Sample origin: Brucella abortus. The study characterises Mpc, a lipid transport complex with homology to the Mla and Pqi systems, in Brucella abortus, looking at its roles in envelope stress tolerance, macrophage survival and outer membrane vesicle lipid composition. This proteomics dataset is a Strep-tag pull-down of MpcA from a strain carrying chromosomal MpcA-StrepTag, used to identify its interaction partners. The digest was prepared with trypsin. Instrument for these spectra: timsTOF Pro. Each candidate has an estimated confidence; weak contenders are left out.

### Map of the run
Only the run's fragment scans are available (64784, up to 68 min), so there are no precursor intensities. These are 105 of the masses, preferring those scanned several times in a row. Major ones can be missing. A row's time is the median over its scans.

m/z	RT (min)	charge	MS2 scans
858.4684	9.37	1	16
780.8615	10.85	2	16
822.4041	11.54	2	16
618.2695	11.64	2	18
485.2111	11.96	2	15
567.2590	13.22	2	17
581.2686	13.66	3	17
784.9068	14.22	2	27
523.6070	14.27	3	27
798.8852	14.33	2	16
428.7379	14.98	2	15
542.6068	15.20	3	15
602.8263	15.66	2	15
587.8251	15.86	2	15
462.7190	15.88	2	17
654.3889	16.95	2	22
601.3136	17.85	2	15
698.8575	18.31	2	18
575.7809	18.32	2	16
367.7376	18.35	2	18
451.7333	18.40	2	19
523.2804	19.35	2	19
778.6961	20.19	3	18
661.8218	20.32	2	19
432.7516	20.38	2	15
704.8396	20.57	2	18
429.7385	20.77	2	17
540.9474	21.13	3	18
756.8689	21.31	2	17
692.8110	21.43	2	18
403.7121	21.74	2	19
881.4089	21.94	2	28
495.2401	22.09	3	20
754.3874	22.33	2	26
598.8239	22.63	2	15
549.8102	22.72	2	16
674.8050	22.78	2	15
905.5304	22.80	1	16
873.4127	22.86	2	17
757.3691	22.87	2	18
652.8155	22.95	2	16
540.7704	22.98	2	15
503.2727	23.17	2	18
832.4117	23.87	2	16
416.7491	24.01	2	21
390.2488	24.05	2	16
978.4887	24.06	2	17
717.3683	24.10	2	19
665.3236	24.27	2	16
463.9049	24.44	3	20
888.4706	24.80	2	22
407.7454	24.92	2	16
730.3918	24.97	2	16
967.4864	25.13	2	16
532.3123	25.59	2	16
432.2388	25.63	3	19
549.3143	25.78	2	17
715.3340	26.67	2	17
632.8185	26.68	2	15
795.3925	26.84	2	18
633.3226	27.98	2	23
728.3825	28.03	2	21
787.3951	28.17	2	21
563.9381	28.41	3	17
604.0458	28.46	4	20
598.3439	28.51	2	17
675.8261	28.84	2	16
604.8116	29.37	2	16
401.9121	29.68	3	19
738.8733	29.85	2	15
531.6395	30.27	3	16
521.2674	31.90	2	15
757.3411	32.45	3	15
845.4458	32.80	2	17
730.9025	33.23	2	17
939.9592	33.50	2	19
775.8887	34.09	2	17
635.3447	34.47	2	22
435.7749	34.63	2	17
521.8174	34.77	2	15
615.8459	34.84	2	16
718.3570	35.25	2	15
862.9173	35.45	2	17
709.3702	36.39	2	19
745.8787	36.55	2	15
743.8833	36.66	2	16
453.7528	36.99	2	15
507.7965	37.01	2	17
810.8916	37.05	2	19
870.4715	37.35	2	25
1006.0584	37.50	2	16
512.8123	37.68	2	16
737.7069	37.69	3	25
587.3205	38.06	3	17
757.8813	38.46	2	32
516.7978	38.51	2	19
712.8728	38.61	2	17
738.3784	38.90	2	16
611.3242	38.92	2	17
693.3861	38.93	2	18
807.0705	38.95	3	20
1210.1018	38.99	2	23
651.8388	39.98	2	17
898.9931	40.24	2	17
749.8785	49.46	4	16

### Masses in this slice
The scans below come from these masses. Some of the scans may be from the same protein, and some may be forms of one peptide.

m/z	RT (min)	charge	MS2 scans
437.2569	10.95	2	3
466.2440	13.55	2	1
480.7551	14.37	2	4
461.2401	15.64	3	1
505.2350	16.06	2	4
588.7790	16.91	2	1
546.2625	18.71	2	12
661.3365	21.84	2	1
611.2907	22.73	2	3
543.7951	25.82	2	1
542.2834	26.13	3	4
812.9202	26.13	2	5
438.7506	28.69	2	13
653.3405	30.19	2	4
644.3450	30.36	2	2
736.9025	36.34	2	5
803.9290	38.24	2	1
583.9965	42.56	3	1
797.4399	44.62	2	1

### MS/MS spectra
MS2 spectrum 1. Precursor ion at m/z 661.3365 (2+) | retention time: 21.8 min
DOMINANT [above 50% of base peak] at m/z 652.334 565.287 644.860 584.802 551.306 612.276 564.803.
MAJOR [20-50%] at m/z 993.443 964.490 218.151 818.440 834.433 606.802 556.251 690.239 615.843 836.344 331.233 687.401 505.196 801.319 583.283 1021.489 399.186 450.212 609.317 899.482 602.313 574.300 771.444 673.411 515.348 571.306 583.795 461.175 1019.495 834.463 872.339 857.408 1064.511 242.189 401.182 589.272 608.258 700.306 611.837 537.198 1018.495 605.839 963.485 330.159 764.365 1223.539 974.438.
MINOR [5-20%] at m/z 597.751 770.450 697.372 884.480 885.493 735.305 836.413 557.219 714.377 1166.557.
Ranked matches:
1) VGTTEM(ox)GDAILAK, probability 0.99
Protein: 3-isopropylmalate dehydrogenase (leuB, Q579B1)
Fragment matches:
218.15  y2
331.23  y3
515.35  y5
583.28  y11^2
652.33  precursor-18^2
687.40  y7
834.43  y8
899.48  y9-64
963.49  y9
1064.51  y10

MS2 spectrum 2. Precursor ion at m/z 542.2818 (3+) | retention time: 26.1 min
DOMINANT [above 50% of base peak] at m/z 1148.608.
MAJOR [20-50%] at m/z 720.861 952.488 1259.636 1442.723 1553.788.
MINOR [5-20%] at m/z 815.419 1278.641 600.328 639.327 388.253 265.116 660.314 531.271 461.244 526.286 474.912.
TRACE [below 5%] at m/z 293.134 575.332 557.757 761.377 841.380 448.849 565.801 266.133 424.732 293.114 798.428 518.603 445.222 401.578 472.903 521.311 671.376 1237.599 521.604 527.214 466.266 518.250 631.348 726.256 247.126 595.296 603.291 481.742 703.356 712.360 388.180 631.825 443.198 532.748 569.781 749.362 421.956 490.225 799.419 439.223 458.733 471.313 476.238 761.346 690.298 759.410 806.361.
Ranked matches:
1) ALYEPVHGSAPDIAGK, probability 0.99
Protein: 3-isopropylmalate dehydrogenase (leuB, Q579B1)
Fragment matches:
293.11  internal YE
388.25  y4
518.60  y15^3
526.29  y11^2
565.80  y12-18^2
600.33  y6
639.33  y13^2
671.38  y7
712.36  y14-17^2
720.86  y14^2
815.42  y9
952.49  y10
1148.61  y12
1237.60  b12
1259.64  y13-18
1553.79  y15

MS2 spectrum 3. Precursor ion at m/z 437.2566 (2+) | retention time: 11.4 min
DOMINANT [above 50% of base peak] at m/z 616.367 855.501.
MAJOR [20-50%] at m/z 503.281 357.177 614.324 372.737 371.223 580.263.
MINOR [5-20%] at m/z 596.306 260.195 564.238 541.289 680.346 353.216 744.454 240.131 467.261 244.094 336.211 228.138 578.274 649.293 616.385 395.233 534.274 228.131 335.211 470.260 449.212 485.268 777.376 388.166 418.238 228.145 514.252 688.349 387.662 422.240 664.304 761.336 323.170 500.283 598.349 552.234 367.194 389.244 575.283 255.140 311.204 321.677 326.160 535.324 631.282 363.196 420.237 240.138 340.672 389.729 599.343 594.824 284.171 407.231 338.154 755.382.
Ranked matches:
1) EKLNELK, probability 0.99
Protein: Uncharacterized protein (BruAb1_0066, Q57FV0)
Fragment matches:
240.13  b2-18
260.20  y2
353.22  b3-18
357.18  internal LNE
371.22  b3
372.74  y6^2
389.24  y3
467.26  b4-18
470.26  internal LNEL
485.27  b4
503.28  y4
596.31  b5-18
598.35  y5-18
599.34  y5-17
614.32  b5
616.37  y5
744.45  y6

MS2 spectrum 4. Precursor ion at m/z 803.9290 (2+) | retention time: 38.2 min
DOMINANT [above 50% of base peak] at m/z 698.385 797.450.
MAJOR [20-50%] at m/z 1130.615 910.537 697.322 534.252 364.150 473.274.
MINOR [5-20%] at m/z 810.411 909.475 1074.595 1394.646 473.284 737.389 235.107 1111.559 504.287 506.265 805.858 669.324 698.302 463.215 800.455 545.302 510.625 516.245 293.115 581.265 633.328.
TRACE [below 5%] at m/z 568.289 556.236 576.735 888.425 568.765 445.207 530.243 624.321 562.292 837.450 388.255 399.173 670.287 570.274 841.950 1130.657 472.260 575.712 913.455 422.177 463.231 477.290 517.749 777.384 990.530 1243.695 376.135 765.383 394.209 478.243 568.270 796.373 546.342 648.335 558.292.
Ranked matches:
1) AYELGYIVPQPAASK, probability 0.99
Protein: GltD, glutamate synthase, small subunit (gltD, Q57A28)
Fragment matches:
235.11  b2
293.12  internal YE
364.15  b3
394.21  internal PQPA
473.27  y5
506.27  a5
516.25  b5-18
534.25  b5
669.32  a6
697.32  b6
698.39  y7
797.45  y8
810.41  b7
909.48  b8
910.54  y9
1130.62  y11
1243.70  y12

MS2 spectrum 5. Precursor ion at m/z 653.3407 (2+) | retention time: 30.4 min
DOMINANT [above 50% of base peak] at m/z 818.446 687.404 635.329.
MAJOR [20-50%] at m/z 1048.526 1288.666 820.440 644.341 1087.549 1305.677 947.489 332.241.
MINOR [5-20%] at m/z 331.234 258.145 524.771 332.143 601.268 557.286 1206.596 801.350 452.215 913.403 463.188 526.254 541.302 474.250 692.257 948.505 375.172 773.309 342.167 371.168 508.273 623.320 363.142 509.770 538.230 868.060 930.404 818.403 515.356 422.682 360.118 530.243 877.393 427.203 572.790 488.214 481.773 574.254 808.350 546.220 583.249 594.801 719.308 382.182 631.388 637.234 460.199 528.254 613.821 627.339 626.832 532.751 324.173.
Relative to scan 1, this peptide measures about 15.99 Da lighter. Recurring here: scan 1's y3, y5 and y7. Shifted by that mass: scan 1's y8 to 818.45, y9 to 947.49, y10 to 1048.53.
Ranked matches:
1) VGTTEMGDAILAK, probability 0.99
Protein: 3-isopropylmalate dehydrogenase (leuB, Q579B1)
Fragment matches:
258.15  b3
331.23  y3
332.14  internal TTE
463.19  internal TTEM
474.25  y9^2
515.36  y5
524.77  y10^2
594.80  y12-18^2
601.27  b6-18
644.34  precursor-18^2
687.40  y7
773.31  b8-18
818.45  y8
947.49  y9
1048.53  y10
1206.60  y12
1305.68  precursor

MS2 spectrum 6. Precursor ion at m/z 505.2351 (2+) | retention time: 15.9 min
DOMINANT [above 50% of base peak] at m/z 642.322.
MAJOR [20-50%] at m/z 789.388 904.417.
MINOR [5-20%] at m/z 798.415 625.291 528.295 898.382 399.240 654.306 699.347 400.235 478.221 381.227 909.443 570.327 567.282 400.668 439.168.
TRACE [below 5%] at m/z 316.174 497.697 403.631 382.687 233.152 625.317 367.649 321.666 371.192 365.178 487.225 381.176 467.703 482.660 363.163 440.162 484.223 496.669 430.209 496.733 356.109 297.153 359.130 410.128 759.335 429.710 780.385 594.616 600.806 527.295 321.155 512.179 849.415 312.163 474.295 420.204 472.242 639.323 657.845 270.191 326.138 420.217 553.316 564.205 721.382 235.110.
Ranked matches:
1) RIEQDFDS, probability 0.99
Protein: Uncharacterized protein (BruAb1_0066, Q57FV0)
Fragment matches:
270.19  b2
321.67  b5^2
371.19  internal IEQ
381.23  b3-18
399.24  b3
527.30  b4
625.29  b5-17
642.32  b5
789.39  b6
904.42  b7

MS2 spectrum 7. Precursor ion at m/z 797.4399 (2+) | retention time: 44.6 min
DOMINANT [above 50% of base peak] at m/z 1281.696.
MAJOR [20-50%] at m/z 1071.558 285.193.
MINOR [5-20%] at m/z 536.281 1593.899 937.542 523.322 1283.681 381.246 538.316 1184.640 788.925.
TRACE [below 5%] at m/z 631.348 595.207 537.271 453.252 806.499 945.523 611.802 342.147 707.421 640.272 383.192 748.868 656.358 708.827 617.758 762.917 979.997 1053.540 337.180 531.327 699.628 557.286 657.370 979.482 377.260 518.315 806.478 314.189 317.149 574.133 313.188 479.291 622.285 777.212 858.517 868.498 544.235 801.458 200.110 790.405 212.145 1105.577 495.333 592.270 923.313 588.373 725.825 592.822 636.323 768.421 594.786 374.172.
Ranked matches:
1) AAGLPLPEDLVELEK, probability 0.60
Protein: Uncharacterized protein (BruAb1_0066, Q57FV0), if the peptide is right
Fragment matches:
285.19  a4
313.19  b4
495.33  a6
523.32  b6
536.28  y9^2
592.82  y10^2
788.93  precursor-17^2
1053.54  y9-18
1071.56  y9
1184.64  y10
1281.70  y11

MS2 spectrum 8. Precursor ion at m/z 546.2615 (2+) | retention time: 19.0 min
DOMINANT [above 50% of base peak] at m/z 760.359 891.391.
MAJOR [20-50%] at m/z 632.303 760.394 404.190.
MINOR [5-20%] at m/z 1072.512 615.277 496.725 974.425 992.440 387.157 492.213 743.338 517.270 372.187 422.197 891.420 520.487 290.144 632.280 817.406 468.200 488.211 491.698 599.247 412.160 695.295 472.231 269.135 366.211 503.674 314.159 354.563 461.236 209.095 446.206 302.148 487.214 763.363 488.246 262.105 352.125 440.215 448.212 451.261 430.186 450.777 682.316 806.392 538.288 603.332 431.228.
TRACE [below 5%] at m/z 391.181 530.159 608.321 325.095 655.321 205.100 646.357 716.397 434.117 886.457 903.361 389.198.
Ranked matches:
1) VAQM(ox)EGEGVR, probability 0.90
Protein: GltD, glutamate synthase, small subunit (gltD, Q57A28)
Fragment matches:
446.21  b4
488.21  y9-17^2
496.73  y9^2
517.27  y5
632.28  b6
974.43  y9-18
992.44  y9

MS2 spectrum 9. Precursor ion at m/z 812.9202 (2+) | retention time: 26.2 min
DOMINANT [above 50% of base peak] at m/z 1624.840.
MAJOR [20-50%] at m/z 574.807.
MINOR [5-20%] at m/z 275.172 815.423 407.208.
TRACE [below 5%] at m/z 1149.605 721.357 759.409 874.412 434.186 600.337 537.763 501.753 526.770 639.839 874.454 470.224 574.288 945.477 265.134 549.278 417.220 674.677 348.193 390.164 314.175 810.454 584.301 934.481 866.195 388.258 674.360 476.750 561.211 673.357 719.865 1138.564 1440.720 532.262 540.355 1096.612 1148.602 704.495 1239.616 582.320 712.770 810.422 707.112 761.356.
Same neutral mass as scan 2, at another charge and at about the same time. The peaks in common include that scan's y4, y6, y9 and y12.
Ranked matches:
1) ALYEPVHGSAPDIAGK, probability 0.99
Protein: 3-isopropylmalate dehydrogenase (leuB, Q579B1)
Fragment matches:
275.17  y3
348.19  b3
388.26  y4
390.16  internal YEP
476.75  y10^2
549.28  internal PVHGSA
574.29  b5
574.81  y12^2
582.32  y6-18
600.34  y6
673.36  b6
810.42  b7
815.42  y9
934.48  y10-18
1148.60  y12
1440.72  y14
1624.84  precursor

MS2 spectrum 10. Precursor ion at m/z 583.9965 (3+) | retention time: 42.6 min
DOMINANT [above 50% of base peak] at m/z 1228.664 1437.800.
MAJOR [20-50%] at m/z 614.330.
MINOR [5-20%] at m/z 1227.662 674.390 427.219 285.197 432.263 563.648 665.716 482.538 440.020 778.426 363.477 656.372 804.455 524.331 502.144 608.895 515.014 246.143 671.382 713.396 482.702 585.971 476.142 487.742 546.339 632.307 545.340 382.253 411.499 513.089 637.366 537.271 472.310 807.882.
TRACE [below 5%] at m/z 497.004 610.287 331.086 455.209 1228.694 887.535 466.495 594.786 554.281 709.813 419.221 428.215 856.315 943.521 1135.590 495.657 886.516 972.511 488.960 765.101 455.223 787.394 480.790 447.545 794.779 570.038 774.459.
Ranked matches:
1) AAGLPLPEDLVELEKR, probability 0.90
Protein: Uncharacterized protein (BruAb1_0066, Q57FV0)
Fragment matches:
432.26  y3
545.34  y4
554.28  internal PEDLV
614.33  y10^2
656.37  y5-18
674.39  y5
804.46  y14^2
1227.66  y10
1437.80  y12

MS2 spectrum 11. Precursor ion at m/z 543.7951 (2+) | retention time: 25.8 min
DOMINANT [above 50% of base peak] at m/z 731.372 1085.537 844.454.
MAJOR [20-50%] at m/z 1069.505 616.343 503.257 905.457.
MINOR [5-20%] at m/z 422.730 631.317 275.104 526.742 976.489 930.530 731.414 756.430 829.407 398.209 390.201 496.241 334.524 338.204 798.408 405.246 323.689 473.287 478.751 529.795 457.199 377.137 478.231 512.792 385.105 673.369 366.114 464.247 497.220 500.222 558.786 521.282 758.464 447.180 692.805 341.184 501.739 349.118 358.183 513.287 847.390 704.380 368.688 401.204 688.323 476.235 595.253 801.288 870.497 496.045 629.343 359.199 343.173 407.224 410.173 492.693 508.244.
Ranked matches:
1) EIIDLGNGQK, probability 0.80
Protein: 3-isopropylmalate dehydrogenase (leuB, Q579B1), if the peptide is right
Fragment matches:
422.73  y8^2
503.26  y5
616.34  y6
731.37  y7
844.45  y8

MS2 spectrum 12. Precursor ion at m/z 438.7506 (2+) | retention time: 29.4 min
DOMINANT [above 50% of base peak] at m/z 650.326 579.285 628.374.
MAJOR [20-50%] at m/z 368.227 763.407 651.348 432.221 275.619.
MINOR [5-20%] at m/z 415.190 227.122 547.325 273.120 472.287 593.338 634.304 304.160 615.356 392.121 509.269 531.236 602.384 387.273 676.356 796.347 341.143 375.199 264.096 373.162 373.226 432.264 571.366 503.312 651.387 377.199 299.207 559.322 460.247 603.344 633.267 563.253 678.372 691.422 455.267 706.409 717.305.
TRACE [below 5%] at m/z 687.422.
Ranked matches:
1) LLAFGAER, probability 0.99
Protein: Cyclic nucleotide-binding protein (BruAb1_1980, Q57AQ0)
Fragment matches:
304.16  y2
375.20  y3
415.19  y4-17
432.22  y4
579.29  y5
650.33  y6
763.41  y7

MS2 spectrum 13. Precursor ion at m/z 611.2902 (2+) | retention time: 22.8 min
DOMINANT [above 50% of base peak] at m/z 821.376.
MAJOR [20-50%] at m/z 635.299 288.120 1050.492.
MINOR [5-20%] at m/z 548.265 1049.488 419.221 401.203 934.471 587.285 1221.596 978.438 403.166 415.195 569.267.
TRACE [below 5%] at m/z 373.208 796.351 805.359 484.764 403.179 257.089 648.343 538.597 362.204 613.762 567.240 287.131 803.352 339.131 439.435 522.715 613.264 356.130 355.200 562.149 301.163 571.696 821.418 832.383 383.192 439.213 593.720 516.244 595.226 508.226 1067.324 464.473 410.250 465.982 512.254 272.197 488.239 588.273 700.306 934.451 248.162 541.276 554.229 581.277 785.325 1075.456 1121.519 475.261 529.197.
Ranked matches:
1) TADIWSEGNTK, probability 0.99
Protein: 3-isopropylmalate dehydrogenase (leuB, Q579B1)
Fragment matches:
248.16  y2
288.12  b3
362.20  y3
373.21  a4
383.19  b4-18
401.20  b4
415.20  internal DIW
419.22  y4
516.24  y9-18^2
548.27  y5
569.27  b5-18
587.29  b5
635.30  y6
803.35  b7
821.38  y7
934.47  y8
1049.49  y9
1075.46  b10

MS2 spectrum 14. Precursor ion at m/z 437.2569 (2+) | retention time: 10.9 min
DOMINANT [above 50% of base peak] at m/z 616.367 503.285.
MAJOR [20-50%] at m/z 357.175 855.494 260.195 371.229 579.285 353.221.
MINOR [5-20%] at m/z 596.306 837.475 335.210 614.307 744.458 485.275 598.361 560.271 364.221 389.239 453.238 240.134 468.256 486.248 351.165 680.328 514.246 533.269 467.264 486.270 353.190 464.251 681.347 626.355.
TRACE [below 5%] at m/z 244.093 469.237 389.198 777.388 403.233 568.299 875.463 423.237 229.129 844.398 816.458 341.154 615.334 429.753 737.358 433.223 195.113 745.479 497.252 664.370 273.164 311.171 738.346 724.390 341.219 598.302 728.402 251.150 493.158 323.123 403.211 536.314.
Same precursor as scan 3 and at about the same time. Recurring here: that scan's b3, b4, y2, y3, y4, y5 and y6.
Ranked matches:
1) EKLNELK, probability 0.99
Protein: Uncharacterized protein (BruAb1_0066, Q57FV0)
Fragment matches:
240.13  b2-18
244.09  internal NE
260.20  y2
353.22  b3-18
357.18  internal LNE
364.22  y6-17^2
371.23  b3
389.24  y3
467.26  b4-18
485.28  b4
486.25  y4-17
503.29  y4
596.31  b5-18
598.36  y5-18
614.31  b5
616.37  y5
744.46  y6

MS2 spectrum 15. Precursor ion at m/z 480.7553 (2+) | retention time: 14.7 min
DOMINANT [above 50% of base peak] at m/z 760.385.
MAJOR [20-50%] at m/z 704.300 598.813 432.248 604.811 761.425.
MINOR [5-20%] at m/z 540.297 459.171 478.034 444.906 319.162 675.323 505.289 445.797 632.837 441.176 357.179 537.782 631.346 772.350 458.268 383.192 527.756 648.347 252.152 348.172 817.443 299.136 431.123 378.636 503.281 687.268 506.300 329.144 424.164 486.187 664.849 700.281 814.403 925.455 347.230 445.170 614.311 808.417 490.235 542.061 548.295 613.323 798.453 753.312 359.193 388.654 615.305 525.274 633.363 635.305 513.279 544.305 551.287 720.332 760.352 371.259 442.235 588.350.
Ranked matches:
1) TVEQALGDK, probability 0.99
Protein: GltD, glutamate synthase, small subunit (gltD, Q57A28)
Fragment matches:
319.16  y3
329.14  internal EQA
357.18  internal VEQ
432.25  y4
442.24  internal EQAL
503.28  y5
613.32  y6-18
614.31  y6-17
631.35  y6
760.39  y7
814.40  b8

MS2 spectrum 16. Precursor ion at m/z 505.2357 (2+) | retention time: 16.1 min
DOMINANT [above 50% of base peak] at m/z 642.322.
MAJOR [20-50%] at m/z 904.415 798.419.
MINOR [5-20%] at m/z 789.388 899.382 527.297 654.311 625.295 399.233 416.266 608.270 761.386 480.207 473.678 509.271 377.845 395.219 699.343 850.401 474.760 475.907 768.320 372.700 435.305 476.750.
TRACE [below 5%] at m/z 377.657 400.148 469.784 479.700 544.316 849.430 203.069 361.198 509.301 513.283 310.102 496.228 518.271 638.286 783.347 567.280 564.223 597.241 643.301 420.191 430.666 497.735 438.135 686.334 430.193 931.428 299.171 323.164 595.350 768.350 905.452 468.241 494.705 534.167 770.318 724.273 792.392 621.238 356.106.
The same precursor as scan 6 and at about the same time. Shared peaks include scan 6's b3, b4, b5, b6 and b7.
Ranked matches:
1) RIEQDFDS, probability 0.98
Protein: Uncharacterized protein (BruAb1_0066, Q57FV0)
Fragment matches:
203.07  y2-18
399.23  b3
496.23  precursor-18^2
527.30  b4
625.30  b5-17
642.32  b5
789.39  b6
904.42  b7

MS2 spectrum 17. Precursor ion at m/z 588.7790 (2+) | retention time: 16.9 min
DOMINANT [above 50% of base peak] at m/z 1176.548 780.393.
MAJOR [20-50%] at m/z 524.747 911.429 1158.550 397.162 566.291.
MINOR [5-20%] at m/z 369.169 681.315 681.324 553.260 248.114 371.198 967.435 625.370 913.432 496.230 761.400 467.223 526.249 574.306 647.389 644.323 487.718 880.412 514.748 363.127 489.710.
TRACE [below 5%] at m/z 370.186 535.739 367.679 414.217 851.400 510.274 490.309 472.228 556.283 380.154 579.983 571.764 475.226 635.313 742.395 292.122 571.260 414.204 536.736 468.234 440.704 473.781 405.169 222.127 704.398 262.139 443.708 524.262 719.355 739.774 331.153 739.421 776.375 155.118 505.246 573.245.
Ranked matches:
1) AGHMVDVYER, probability 0.99
Protein: GltD, glutamate synthase, small subunit (gltD, Q57A28)
Fragment matches:
248.11  b3-18
369.17  a4
397.16  b4
467.22  y3
496.23  b5
524.75  y8^2
553.26  y9^2
566.29  y4
681.32  y5
780.39  y6
911.43  y7
1176.55  precursor

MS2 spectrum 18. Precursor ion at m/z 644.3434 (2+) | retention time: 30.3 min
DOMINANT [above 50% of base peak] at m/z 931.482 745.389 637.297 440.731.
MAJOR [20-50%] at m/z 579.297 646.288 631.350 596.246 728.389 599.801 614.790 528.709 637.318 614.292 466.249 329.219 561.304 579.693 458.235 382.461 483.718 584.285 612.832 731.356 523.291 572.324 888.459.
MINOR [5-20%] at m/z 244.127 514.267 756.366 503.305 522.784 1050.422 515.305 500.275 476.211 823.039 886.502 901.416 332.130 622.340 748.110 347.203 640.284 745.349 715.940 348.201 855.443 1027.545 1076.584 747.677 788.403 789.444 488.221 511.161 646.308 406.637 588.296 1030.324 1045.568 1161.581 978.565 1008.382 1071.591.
Ranked matches:
1) SGVLWNQGVTAR, probability 0.99
Protein: 3-isopropylmalate dehydrogenase (leuB, Q579B1)
Fragment matches:
244.13  b3
347.20  y3
466.25  y8^2
514.27  y9-17^2
522.78  y9^2
572.32  y10^2
631.35  y6
745.39  y7
931.48  y8
1027.55  y9-17

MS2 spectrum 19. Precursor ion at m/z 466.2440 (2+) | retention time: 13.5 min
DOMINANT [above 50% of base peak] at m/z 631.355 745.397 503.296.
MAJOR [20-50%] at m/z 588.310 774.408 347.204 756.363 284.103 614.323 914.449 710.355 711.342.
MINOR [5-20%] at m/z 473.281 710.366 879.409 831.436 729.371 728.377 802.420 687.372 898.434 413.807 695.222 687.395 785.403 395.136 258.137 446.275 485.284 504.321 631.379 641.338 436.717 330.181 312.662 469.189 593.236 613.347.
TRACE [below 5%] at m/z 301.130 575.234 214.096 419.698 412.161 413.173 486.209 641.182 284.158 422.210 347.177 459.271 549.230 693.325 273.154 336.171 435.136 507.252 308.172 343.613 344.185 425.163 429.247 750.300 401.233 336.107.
Against scan 18, the neutral mass is about 356.20 Da lighter. The peaks in common include that scan's y3, y6 and y7.
Ranked matches:
1) WNQGVTAR, probability 0.99
Protein: 3-isopropylmalate dehydrogenase (leuB, Q579B1)
Fragment matches:
284.10  b2-17
301.13  b2
330.18  y3-17
347.20  y3
412.16  b3-17
429.25  y4-17
446.28  y4
469.19  b4-17
485.28  y5-18
486.21  b4
503.30  y5
613.35  y6-18
614.32  y6-17
631.36  y6
728.38  y7-17
745.40  y7

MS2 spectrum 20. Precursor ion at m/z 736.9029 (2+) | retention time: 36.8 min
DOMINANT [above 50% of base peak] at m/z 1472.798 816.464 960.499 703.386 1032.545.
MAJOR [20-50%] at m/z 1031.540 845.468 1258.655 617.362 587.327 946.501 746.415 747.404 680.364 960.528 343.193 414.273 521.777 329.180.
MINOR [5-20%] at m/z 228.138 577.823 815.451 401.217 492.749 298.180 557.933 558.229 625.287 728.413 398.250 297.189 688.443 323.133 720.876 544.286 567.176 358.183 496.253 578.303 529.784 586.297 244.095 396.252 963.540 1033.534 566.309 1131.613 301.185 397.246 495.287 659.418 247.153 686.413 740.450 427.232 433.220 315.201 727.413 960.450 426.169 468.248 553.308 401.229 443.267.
Ranked matches:
1) LTGAVADVETEVIR, probability 0.99
Protein: Cyclic nucleotide-binding protein (BruAb1_1980, Q57AQ0)
Fragment matches:
315.20  a4
329.18  internal TGAV
343.19  b4
495.29  b6-18
617.36  y5
680.36  y13^2
727.41  b8
746.42  y6
845.47  y7
960.50  y8
1031.54  y9
1258.66  y12
1472.80  precursor

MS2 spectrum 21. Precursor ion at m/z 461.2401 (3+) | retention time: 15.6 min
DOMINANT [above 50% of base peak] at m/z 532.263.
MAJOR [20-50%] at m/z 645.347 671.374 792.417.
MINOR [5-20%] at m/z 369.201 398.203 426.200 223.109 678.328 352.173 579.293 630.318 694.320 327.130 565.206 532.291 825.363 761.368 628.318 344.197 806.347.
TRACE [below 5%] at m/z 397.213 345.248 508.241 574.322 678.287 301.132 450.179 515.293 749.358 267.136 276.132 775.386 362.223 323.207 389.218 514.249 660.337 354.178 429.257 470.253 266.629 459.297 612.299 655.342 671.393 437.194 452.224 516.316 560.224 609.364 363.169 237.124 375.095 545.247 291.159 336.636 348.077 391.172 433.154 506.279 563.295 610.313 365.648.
Ranked matches: unassigned
A peptide near this m/z would explain some peaks: GAFIYHGR (2+), giving b3 276.13, y3 369.20, b4 389.22, y4 532.26, y5 645.35, y6 792.42

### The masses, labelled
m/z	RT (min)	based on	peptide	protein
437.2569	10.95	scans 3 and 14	EKLNELK	Uncharacterized protein (Q57FV0)
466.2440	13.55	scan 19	WNQGVTAR	leuB
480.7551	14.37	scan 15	TVEQALGDK	gltD
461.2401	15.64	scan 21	unknown	-
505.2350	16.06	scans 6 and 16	RIEQDFDS	Uncharacterized protein (Q57FV0)
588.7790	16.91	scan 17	AGHMVDVYER	gltD
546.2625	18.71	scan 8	VAQM(ox)EGEGVR	gltD
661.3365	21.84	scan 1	VGTTEM(ox)GDAILAK	leuB
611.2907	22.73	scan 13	TADIWSEGNTK	leuB
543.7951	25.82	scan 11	EIIDLGNGQK (uncertain)	leuB, if the peptide is right
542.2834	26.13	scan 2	ALYEPVHGSAPDIAGK	leuB
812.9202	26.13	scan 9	ALYEPVHGSAPDIAGK	leuB
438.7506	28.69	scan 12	LLAFGAER	Cyclic nucleotide-binding protein (Q57AQ0)
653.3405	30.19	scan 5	VGTTEMGDAILAK	leuB
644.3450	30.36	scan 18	SGVLWNQGVTAR	leuB
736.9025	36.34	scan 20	LTGAVADVETEVIR	Cyclic nucleotide-binding protein (Q57AQ0)
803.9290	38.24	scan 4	AYELGYIVPQPAASK	gltD
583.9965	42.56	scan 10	AAGLPLPEDLVELEKR	Uncharacterized protein (Q57FV0)
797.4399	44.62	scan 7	AAGLPLPEDLVELEK (uncertain)	Uncharacterized protein (Q57FV0), if the peptide is right

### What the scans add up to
- Scans 1, 2, 5, 9, 13, 18 and 19: 5 peptides of 3-isopropylmalate dehydrogenase (leuB, Q579B1). These scans cover residues 199-210, 283-298 and 341-364 of its 370 residues. Scan 11 may belong here too.
- Scans 3, 6, 10, 14 and 16: 3 peptides of Uncharacterized protein (BruAb1_0066, Q57FV0). These scans cover residues 33-62 of its 62 residues. Scan 7 may belong here too.
- Scans 4, 8, 15 and 17: 4 peptides of GltD, glutamate synthase, small subunit (gltD, Q57A28). These scans cover residues 120-143, 167-176 and 202-211 of its 484 residues.
- Scans 12 and 20: 2 peptides of Cyclic nucleotide-binding protein (BruAb1_1980, Q57AQ0). These scans cover residues 26-33 and 94-107 of its 153 residues.